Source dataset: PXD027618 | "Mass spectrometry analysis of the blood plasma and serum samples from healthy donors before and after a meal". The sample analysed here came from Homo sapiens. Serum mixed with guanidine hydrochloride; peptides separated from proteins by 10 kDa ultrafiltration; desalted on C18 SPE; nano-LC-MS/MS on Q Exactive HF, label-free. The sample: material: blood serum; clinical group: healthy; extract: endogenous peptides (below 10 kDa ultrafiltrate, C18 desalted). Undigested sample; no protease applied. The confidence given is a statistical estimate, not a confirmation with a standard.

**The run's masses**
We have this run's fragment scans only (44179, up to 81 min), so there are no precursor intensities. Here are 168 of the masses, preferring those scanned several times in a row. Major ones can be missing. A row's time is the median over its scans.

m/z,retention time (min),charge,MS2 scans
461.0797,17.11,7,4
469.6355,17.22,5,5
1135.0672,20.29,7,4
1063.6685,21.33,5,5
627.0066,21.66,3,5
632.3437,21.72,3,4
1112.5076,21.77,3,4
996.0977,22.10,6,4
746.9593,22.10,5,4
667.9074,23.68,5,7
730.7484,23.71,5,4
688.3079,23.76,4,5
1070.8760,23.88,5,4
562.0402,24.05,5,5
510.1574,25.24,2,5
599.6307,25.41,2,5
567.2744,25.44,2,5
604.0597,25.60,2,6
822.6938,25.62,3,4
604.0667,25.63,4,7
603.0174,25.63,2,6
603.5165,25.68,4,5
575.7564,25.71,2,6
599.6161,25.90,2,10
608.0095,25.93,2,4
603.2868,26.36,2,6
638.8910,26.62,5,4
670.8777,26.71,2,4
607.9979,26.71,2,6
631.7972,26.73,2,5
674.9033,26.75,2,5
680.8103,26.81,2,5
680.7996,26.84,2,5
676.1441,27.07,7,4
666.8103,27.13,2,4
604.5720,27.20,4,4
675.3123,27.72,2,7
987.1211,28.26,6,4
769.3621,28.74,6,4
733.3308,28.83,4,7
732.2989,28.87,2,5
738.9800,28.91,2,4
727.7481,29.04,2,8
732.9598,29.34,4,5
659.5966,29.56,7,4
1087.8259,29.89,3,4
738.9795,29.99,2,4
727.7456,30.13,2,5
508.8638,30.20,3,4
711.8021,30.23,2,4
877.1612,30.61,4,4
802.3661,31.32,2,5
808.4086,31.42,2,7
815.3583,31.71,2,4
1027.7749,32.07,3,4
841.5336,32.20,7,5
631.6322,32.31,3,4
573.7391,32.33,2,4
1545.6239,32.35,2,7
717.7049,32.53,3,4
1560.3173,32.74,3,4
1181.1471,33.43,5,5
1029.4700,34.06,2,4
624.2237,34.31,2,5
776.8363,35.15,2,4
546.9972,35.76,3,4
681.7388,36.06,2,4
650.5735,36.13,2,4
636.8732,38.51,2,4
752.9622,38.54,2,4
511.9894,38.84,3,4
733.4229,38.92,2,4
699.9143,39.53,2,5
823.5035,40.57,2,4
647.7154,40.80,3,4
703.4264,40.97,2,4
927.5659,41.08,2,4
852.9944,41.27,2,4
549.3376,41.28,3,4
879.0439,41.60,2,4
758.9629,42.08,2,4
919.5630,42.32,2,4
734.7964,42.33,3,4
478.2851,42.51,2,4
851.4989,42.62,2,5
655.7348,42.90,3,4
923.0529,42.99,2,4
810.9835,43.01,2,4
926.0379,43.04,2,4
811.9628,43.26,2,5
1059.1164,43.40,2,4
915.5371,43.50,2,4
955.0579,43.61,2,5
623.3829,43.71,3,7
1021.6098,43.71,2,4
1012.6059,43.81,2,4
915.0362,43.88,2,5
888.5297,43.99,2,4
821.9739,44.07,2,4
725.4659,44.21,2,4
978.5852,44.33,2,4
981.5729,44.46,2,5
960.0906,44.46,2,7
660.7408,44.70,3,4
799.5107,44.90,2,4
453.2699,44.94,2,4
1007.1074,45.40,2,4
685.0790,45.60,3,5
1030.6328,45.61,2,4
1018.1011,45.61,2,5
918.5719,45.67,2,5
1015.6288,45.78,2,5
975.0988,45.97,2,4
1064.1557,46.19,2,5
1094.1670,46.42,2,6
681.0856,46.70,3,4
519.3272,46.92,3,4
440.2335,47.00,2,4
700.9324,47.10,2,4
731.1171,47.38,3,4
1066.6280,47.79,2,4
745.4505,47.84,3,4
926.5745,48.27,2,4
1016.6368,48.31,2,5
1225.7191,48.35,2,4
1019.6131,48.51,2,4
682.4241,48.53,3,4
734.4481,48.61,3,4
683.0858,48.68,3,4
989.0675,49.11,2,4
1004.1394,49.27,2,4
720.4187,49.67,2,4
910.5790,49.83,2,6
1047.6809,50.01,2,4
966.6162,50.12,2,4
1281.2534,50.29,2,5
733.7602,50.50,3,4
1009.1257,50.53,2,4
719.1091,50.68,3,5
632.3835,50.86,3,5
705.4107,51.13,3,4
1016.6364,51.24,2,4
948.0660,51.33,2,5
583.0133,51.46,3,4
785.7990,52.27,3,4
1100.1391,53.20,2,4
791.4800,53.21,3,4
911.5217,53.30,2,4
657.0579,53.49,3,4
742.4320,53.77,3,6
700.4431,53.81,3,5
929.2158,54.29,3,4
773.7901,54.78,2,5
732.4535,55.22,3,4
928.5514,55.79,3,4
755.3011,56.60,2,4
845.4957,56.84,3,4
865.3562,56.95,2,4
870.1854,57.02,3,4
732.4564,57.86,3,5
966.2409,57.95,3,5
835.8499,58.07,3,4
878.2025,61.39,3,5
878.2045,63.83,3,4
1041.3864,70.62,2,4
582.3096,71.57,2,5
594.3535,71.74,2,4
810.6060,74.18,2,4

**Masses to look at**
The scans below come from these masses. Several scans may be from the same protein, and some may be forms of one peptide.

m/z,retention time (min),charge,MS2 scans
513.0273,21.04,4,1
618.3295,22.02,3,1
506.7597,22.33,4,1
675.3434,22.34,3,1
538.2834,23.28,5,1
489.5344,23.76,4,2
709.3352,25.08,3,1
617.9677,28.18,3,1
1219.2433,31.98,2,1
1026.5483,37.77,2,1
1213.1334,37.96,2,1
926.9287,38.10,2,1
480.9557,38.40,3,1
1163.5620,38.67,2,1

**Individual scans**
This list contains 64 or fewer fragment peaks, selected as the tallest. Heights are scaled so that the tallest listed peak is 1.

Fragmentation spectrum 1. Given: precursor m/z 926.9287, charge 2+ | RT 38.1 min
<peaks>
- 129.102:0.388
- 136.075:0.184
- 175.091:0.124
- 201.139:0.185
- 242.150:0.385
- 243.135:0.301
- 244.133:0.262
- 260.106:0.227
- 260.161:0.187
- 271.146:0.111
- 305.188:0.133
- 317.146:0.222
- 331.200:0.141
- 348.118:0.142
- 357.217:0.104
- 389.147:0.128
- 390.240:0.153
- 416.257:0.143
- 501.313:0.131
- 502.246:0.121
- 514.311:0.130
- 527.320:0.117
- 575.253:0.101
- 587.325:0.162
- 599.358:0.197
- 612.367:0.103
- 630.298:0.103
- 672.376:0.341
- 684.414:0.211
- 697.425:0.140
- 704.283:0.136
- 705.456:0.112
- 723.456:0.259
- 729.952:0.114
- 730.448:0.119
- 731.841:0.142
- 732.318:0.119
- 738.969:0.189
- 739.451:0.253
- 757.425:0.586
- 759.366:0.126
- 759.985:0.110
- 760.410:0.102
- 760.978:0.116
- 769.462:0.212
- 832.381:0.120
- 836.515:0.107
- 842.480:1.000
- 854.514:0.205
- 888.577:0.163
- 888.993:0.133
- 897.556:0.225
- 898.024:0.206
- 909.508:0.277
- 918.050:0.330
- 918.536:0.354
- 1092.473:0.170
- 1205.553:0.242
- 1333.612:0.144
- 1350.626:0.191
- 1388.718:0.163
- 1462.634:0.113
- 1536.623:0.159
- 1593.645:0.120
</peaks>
Match: AMKDEEKMEIQEMQL (moderate); else AMKDEEKMELQEMQL (very weak)
Leucine and isoleucine cannot be told apart here.
Source protein: Tropomyosin alpha-4 chain (TPM4, P67936) (or a close relative)
Labelled peaks for the leading candidate:
  175.091 a2
  242.150 y2-H2O
  243.135 y2-NH3
  260.161 y2
  575.253 b5
  630.298 y5-H2O
  704.283 b6
  731.841 b12(2+)
  832.381 b7
  1092.473 b9
  1205.553 b10
  1333.612 b11
  1462.634 b12

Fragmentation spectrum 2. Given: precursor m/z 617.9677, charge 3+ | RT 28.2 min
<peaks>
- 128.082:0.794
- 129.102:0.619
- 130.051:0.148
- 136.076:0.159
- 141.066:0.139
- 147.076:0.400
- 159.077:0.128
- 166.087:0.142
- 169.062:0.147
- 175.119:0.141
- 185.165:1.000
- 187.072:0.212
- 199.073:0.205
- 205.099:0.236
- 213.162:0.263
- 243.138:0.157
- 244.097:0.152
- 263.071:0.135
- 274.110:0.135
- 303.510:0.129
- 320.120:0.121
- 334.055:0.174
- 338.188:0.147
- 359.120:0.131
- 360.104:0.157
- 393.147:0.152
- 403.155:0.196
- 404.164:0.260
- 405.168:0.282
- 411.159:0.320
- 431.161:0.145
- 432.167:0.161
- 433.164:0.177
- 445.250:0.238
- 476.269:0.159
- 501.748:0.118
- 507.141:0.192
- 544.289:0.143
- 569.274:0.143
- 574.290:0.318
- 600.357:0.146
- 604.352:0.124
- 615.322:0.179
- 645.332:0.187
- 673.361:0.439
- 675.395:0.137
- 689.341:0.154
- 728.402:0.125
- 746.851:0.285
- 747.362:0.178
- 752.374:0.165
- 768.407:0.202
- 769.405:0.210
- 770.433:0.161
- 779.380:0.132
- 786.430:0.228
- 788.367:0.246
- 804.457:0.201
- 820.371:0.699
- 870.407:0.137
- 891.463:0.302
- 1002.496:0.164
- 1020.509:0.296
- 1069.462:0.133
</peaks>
Match: LVM[Oxidation]DDEIESEAKKESL (very strong)
Source protein: Nexilin (NEXN, Q0ZGT2)
Labelled peaks:
  185.165 a2
  213.162 b2
  360.104 int DDE
  476.269 y4
  507.141 int M[Oxidation]DDE
  675.395 y6
  689.341 y12(2+)
  746.851 y13(2+)
  786.430 y7-H2O
  788.367 y14-CH4SO(2+)
  804.457 y7
  820.371 y14(2+)
  891.463 y8
  1002.496 y9-H2O
  1020.509 y9

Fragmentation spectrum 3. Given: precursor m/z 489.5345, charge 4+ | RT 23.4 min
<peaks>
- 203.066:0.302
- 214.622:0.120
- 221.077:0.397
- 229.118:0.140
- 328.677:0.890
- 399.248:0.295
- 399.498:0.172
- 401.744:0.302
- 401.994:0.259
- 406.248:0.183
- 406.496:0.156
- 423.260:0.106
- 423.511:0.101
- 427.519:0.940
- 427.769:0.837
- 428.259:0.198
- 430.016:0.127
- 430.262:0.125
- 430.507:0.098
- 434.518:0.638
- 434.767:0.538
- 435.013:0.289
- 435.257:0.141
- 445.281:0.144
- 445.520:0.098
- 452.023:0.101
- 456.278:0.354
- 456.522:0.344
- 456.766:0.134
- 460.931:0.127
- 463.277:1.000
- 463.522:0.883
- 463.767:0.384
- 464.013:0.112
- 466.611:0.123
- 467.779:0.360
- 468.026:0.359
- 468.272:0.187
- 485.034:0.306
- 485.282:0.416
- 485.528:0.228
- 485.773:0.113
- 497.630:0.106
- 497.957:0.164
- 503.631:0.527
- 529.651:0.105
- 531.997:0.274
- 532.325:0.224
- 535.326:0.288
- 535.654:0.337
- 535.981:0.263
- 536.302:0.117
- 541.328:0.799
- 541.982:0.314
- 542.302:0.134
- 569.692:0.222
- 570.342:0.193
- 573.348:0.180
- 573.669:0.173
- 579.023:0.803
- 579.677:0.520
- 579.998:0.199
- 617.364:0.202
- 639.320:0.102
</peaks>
Match: RDRIDIANARAKKLIDS (strong)
Source protein: Synaptosomal-associated protein 23 (SNAP23, O00161)
Labelled peaks:
  203.066 y2-H2O
  214.622 b3(2+)
  221.077 y2
  328.677 b5(2+)
  460.931 b12(3+)
  485.034 p-H2O(4+)
  485.282 p-NH3(4+)
  485.528 p-NH3(4+)+i
  503.631 b13(3+)
  541.328 b4
  579.023 b15(3+)
  617.364 b16(3+)
  639.320 b5-NH3

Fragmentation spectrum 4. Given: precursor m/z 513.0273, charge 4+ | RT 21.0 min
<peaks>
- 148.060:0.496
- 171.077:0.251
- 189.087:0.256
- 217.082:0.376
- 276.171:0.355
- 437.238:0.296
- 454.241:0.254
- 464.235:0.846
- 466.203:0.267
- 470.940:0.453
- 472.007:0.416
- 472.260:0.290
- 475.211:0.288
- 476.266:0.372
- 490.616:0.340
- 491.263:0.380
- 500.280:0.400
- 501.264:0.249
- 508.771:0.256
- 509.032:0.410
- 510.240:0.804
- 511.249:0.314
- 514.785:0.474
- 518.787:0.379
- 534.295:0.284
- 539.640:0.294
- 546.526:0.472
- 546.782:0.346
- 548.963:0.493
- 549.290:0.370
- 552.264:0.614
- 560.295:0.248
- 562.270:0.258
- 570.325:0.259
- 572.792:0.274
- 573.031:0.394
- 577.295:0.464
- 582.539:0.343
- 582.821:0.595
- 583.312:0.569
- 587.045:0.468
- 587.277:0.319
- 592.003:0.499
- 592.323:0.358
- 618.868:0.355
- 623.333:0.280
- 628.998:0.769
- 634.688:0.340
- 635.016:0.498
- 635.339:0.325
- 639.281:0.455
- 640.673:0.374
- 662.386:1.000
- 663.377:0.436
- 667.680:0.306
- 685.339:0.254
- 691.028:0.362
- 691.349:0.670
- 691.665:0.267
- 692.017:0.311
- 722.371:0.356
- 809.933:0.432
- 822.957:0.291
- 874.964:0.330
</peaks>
Match: TRHDEIRKKYGLFKEE (strong)
Source protein: Pituitary tumor-transforming gene 1 protein-interacting protein (PTTG1IP, P53801)
Labelled peaks:
  148.060 y1
  470.940 y11(3+)
  508.771 p-NH3(4+)
  510.240 b4
  518.787 b8(2+)
  548.963 b13(3+)
  552.264 y4
  634.688 b15(3+)
  639.281 b5
  722.371 y6
  822.957 b13(2+)

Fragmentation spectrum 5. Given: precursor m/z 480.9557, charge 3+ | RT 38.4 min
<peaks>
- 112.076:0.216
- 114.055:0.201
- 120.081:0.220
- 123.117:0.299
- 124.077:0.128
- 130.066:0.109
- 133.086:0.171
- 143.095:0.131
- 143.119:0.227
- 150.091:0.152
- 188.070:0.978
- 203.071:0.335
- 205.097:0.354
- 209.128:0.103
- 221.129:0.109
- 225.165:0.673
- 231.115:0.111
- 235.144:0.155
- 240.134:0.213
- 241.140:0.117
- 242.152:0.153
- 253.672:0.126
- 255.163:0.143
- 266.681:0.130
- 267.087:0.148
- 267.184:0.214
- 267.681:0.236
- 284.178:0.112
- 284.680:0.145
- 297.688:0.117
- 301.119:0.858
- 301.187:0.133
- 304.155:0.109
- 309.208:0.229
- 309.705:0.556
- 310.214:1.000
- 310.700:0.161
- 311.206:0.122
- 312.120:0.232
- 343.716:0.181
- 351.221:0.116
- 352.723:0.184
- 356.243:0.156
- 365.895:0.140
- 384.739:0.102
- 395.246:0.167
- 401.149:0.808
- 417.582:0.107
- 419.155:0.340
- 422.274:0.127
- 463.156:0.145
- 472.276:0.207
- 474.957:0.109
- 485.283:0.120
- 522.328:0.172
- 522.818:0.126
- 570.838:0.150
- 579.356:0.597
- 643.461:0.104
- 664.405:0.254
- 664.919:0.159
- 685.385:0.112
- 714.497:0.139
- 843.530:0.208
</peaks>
Match: [Acetyl]-AGLNSLEAVKRKI (strong)
Source protein: Tropomyosin alpha-4 chain (TPM4, P67936)
Labelled peaks:
  114.055 b1
  422.274 y7(2+)
  474.957 p-H2O(3+)
  522.328 y9(2+)
  570.838 y10-NH3(2+)
  579.356 y10(2+)
  643.461 y5
  664.405 y12(2+)
  714.497 y6
  843.530 y7

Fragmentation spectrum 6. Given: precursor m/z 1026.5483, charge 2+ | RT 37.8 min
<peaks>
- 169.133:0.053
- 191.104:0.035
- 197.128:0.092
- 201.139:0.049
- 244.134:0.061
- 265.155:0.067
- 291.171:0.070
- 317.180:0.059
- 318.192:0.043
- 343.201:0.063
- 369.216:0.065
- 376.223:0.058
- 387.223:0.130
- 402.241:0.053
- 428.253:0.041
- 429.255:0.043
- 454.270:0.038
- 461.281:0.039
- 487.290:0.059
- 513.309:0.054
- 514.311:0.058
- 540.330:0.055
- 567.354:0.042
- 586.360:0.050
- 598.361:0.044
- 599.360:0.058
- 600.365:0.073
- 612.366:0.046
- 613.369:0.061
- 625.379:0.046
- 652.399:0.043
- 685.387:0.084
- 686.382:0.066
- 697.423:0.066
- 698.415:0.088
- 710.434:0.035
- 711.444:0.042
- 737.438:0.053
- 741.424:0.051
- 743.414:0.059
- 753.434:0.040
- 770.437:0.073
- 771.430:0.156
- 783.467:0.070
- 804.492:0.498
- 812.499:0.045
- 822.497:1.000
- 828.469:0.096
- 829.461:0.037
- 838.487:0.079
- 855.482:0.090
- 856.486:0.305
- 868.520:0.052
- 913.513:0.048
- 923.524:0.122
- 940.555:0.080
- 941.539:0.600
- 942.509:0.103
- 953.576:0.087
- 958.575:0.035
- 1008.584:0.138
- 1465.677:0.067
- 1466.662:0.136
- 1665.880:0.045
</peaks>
Match: VQKISEPEAEISPGSLPVTA (strong)
Source protein: Erbin (ERBIN, Q96RT1)
Labelled peaks:
  191.104 y2
  369.216 y4-H2O
  387.223 y4
  685.387 b6
  741.424 y8
  923.524 y10-H2O
  941.539 y10
  1665.880 b16

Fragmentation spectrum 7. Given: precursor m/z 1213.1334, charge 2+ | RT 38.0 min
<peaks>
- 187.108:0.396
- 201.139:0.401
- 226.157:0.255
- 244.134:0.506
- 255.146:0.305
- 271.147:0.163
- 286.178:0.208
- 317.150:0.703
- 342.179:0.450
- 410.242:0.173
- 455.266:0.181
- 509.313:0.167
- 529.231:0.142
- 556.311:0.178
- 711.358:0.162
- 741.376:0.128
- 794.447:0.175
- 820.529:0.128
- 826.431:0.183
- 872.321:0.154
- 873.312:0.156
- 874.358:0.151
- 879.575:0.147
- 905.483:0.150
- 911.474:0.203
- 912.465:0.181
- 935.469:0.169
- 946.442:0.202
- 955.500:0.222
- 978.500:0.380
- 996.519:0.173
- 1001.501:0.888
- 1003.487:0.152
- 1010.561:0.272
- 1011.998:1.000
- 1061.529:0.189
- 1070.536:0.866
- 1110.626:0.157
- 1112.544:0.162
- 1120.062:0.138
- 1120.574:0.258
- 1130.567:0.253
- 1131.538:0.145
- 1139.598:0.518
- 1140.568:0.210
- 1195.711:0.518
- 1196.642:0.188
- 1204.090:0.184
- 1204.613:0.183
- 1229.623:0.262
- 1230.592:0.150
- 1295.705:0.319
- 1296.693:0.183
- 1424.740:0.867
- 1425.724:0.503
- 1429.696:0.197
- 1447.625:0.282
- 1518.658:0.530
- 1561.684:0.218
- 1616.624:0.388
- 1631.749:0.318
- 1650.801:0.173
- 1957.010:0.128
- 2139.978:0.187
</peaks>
Match: SVVPSPKVSDTVVEPYNATLSVH (very strong)
Source protein: Tubulin beta chain (TUBB, P07437) (or a close relative)
Labelled peaks:
  187.108 b2
  255.146 y2
  286.178 b3
  342.179 y3
  455.266 y4
  556.311 y5
  741.376 y7
  935.469 b18(2+)
  978.500 y18(2+)
  996.519 b10
  1001.501 y9
  1061.529 y20-H2O(2+)
  1070.536 y20(2+)
  1112.544 y10-H2O
  1120.062 y21(2+)
  1130.567 y10
  1196.642 b12
  1204.613 p-NH3(2+)
  1229.623 y11
  1295.705 b13
  1424.740 b14
  1429.696 y13
  1631.749 y15

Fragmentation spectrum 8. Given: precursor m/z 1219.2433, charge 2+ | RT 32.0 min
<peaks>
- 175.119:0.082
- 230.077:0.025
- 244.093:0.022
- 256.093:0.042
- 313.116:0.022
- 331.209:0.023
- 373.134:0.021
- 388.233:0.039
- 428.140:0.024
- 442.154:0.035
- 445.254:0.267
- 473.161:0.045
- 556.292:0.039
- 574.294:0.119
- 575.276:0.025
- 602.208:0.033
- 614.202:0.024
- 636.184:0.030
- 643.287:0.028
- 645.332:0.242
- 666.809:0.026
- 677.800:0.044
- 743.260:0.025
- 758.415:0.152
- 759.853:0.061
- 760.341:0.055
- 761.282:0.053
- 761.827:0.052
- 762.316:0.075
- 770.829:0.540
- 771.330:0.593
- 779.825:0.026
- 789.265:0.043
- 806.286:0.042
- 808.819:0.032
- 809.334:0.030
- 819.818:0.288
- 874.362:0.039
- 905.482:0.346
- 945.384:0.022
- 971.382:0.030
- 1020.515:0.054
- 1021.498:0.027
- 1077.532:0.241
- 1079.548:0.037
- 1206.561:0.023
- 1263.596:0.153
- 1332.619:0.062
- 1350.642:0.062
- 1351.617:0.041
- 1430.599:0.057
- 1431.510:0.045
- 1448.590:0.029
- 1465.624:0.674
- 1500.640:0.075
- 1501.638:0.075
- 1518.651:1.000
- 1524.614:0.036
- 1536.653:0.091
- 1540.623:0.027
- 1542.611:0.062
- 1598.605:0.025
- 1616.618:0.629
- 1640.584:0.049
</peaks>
Match: none found

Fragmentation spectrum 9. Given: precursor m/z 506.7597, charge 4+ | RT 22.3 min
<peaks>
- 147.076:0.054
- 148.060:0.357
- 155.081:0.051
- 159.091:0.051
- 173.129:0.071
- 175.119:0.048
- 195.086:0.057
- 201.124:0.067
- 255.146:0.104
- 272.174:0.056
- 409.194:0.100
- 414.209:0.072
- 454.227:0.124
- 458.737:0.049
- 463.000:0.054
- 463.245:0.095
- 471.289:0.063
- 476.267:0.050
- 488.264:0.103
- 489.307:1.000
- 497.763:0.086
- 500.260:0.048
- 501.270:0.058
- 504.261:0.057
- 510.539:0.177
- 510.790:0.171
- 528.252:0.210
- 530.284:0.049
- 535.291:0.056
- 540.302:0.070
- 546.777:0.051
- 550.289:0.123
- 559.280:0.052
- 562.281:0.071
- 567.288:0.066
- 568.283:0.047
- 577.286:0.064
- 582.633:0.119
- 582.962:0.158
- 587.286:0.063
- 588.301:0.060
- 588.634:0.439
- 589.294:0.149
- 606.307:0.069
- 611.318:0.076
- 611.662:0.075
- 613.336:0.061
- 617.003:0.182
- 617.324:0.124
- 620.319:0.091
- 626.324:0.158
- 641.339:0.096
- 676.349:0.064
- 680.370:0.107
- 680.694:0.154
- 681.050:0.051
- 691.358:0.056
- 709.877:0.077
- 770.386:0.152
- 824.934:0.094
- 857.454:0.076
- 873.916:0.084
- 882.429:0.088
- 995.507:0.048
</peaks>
Match: ARGENLEHLRNKTEDLE (very strong)
Source protein: Vesicle-associated membrane protein 8 (VAMP8, Q9BV40)
Labelled peaks:
  148.060 y1
  414.209 b4
  454.227 b8(2+)
  500.260 a5
  528.252 b5
  550.289 b14(3+)
  588.634 b15(3+)
  626.324 b16(3+)
  641.339 b6
  709.877 b12(2+)
  770.386 b7
  824.934 b14(2+)
  873.916 b15-NH3(2+)
  882.429 b15(2+)

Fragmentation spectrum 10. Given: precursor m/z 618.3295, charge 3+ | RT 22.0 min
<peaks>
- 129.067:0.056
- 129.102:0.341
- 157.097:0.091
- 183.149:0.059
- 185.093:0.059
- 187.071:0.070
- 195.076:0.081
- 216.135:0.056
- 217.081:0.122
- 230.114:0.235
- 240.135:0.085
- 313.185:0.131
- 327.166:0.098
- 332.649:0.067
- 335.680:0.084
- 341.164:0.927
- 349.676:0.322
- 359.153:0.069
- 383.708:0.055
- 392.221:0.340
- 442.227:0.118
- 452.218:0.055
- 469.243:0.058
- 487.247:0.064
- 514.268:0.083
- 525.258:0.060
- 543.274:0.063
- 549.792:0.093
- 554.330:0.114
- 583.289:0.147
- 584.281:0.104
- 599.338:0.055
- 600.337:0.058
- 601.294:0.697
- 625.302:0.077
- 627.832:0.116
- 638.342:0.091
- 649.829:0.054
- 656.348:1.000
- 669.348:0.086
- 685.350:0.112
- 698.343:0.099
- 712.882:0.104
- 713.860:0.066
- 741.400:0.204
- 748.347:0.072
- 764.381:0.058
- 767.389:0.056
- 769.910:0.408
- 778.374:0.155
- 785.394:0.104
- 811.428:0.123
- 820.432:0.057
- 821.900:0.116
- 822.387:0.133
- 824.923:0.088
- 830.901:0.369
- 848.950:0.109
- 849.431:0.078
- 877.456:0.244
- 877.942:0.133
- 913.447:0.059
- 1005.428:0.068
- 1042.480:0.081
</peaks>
Match: VGGTGGIGGVGGTGGVGNRAPR (strong)
Source protein: Multimerin-1 (MMRN1, Q13201)
Labelled peaks:
  129.102 a2
  157.097 b2
  549.792 y12(2+)
  599.338 y13(2+)
  627.832 y14(2+)
  656.348 b9
  712.882 y16(2+)
  741.400 y17(2+)
  769.910 y18(2+)
  811.428 y19-H2O(2+)
  820.432 y19(2+)
  848.950 y20(2+)
  877.456 y21(2+)

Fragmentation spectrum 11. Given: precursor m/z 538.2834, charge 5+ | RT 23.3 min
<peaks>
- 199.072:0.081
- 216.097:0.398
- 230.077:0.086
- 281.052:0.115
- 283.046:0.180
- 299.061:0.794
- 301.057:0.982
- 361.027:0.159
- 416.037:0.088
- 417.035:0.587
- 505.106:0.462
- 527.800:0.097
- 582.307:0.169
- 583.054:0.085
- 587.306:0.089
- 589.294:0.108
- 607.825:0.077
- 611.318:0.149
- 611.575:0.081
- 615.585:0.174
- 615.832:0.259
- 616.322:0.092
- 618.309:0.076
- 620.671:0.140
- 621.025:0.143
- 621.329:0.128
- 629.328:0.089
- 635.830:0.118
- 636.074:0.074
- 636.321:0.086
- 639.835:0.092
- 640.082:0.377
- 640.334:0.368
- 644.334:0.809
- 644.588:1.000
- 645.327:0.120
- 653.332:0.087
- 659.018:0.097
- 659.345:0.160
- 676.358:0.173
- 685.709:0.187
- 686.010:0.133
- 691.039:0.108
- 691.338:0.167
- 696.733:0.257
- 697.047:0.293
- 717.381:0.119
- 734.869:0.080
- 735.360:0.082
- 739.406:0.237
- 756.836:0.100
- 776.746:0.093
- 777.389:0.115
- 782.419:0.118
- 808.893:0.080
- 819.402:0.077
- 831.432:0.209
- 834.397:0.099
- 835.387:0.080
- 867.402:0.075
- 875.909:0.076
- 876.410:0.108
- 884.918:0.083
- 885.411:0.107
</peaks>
Match: [Acetyl]-ADNEKLDNQRLKNFKNKGRDLE (strong)
Source protein: Importin subunit alpha-3 (KPNA4, O00629)
Labelled peaks:
  589.294 y5
  620.671 y15(3+)
  659.018 y16(3+)
  717.381 y6
  739.406 y18(3+)
  782.419 y19(3+)
  831.432 y7

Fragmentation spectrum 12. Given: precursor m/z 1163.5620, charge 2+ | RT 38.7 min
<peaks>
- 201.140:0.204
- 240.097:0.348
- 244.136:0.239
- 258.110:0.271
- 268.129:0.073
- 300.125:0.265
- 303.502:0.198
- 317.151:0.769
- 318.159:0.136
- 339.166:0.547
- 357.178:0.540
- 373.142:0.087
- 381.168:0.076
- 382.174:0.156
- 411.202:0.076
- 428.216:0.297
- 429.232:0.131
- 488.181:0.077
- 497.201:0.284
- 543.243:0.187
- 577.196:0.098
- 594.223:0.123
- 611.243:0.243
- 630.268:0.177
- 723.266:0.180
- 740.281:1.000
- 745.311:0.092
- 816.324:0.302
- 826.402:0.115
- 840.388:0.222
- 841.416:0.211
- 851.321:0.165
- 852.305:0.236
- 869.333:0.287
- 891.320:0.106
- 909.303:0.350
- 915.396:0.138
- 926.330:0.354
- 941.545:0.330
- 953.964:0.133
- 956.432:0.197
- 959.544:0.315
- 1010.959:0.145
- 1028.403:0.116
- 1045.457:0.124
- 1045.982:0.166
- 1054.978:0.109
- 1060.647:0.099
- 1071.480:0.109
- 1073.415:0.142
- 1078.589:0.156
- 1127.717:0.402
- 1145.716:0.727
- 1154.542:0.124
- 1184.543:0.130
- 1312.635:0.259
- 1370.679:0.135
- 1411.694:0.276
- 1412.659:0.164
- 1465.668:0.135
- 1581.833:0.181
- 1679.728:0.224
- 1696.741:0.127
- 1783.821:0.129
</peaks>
Match: [Acetyl]-AGSVADSDAVVKLDDGHLNNSLS (very strong)
Source protein: Galectin-related protein (LGALSL, Q3ZCW2)
Labelled peaks:
  240.097 b3-H2O
  258.110 b3
  339.166 b4-H2O
  357.178 b4
  428.216 b5
  543.243 b6
  630.268 b7
  745.311 b8
  816.324 b9
  840.388 b17(2+)
  841.416 y8
  915.396 b10
  953.964 b19(2+)
  956.432 y9
  1045.982 b21-NH3(2+)
  1071.480 y10
  1154.542 p-H2O(2+)
  1184.543 y11
  1312.635 y12
  1370.679 b14
  1411.694 y13
  1581.833 y15

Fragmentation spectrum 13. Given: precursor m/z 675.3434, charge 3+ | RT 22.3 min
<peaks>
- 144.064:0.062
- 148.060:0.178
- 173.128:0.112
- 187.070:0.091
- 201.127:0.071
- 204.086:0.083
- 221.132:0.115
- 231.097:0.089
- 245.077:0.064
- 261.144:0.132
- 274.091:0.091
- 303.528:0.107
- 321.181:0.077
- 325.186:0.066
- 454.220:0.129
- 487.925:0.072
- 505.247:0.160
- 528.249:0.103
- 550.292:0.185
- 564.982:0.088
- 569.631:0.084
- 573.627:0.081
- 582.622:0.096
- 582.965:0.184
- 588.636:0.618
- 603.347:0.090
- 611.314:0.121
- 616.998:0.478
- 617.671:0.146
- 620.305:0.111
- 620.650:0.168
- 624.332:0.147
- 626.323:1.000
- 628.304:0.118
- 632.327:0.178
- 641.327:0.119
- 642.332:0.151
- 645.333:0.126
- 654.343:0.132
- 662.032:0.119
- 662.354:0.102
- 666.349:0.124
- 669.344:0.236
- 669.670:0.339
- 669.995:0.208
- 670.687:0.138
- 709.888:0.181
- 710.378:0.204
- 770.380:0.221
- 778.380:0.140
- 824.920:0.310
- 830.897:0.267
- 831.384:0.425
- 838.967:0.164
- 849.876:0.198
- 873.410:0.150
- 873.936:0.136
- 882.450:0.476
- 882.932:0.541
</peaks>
The same neutral mass as scan 9, in a different charge state and at about the same time. The peaks in common include scan 9's b5, b6, b7, b8(2+), b12(2+), b14(2+), b15(2+) and y1.
Match: ARGENLEHLRNKTEDLE (very strong)
Source protein: Vesicle-associated membrane protein 8 (VAMP8, Q9BV40)
Labelled peaks:
  148.060 y1
  261.144 y2
  454.220 b8(2+)
  528.249 b5
  550.292 y9-H2O(2+)
  641.327 b6
  669.344 p-H2O(3+)
  669.670 p-NH3(3+)
  709.888 b12(2+)
  770.380 b7
  824.920 b14(2+)
  831.384 y7-NH3
  873.936 b15-NH3(2+)
  882.450 b15(2+)

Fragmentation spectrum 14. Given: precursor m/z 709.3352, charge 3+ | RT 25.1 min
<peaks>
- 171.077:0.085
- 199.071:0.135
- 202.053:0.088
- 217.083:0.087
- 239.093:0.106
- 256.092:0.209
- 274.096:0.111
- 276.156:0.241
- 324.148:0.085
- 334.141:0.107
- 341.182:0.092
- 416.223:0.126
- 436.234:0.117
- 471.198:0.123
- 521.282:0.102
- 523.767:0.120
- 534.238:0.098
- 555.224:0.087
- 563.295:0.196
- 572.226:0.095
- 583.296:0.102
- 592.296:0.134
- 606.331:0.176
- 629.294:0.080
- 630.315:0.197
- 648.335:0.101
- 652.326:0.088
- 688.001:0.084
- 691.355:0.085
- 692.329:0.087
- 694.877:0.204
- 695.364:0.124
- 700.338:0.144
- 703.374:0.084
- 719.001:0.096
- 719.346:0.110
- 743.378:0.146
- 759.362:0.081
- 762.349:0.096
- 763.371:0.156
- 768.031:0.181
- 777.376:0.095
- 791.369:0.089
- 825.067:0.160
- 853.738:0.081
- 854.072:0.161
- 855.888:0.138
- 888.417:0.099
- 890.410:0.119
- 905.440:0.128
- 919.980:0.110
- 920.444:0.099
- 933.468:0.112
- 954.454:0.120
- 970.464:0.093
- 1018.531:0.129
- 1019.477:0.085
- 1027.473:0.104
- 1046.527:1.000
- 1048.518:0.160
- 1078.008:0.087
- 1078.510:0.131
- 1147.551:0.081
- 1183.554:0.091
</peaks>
Match: AM[Oxidation]KDEEKMEIQEMQLKE (moderate); else AM[Oxidation]KDEEKMELQEMQLKE (very weak)
Leucine and isoleucine cannot be told apart here.
Source protein: Tropomyosin alpha-4 chain (TPM4, P67936) (or a close relative)
Labelled peaks for the leading candidate:
  276.156 y2
  648.335 y5
  688.001 p-CH4SO(3+)
  759.362 y6-H2O
  777.376 y6
  888.417 y7-NH3
  890.410 y14(2+)
  905.440 y7
  954.454 y15(2+)
  1018.531 y8
  1019.477 y16-NH3(2+)
  1147.551 y9

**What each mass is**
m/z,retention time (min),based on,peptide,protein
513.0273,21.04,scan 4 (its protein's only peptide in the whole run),TRHDEIRKKYGLFKEE,PTTG1IP (rests on one peptide)
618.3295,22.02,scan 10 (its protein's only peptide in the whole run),VGGTGGIGGVGGTGGVGNRAPR,MMRN1 (rests on one peptide)
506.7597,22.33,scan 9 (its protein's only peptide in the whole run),ARGENLEHLRNKTEDLE,VAMP8 (rests on one peptide)
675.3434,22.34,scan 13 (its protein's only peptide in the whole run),ARGENLEHLRNKTEDLE,VAMP8 (rests on one peptide)
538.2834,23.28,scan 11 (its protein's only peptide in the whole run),[Acetyl]-ADNEKLDNQRLKNFKNKGRDLE,KPNA4 (rests on one peptide)
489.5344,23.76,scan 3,RDRIDIANARAKKLIDS,SNAP23
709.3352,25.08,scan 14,AM[Oxidation]KDEEKMEIQEMQLKE (I or L uncertain),TPM4 (or a close relative)
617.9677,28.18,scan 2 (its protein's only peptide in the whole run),LVM[Oxidation]DDEIESEAKKESL,NEXN (rests on one peptide)
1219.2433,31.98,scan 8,unknown,-
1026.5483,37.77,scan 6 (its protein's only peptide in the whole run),VQKISEPEAEISPGSLPVTA,ERBIN (rests on one peptide)
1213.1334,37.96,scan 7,SVVPSPKVSDTVVEPYNATLSVH,TUBB (or a close relative)
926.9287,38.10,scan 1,AMKDEEKMEIQEMQL (I or L uncertain),TPM4 (or a close relative)
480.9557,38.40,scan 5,[Acetyl]-AGLNSLEAVKRKI,TPM4
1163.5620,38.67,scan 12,[Acetyl]-AGSVADSDAVVKLDDGHLNNSLS,LGALSL

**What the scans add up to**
- Scans 1, 5 and 14: 3 peptides of Tropomyosin alpha-4 chain (TPM4, P67936). These scans cover residues 2-14 and 98-114 of its 248 residues. 2 of the peptides could also come from a close relative.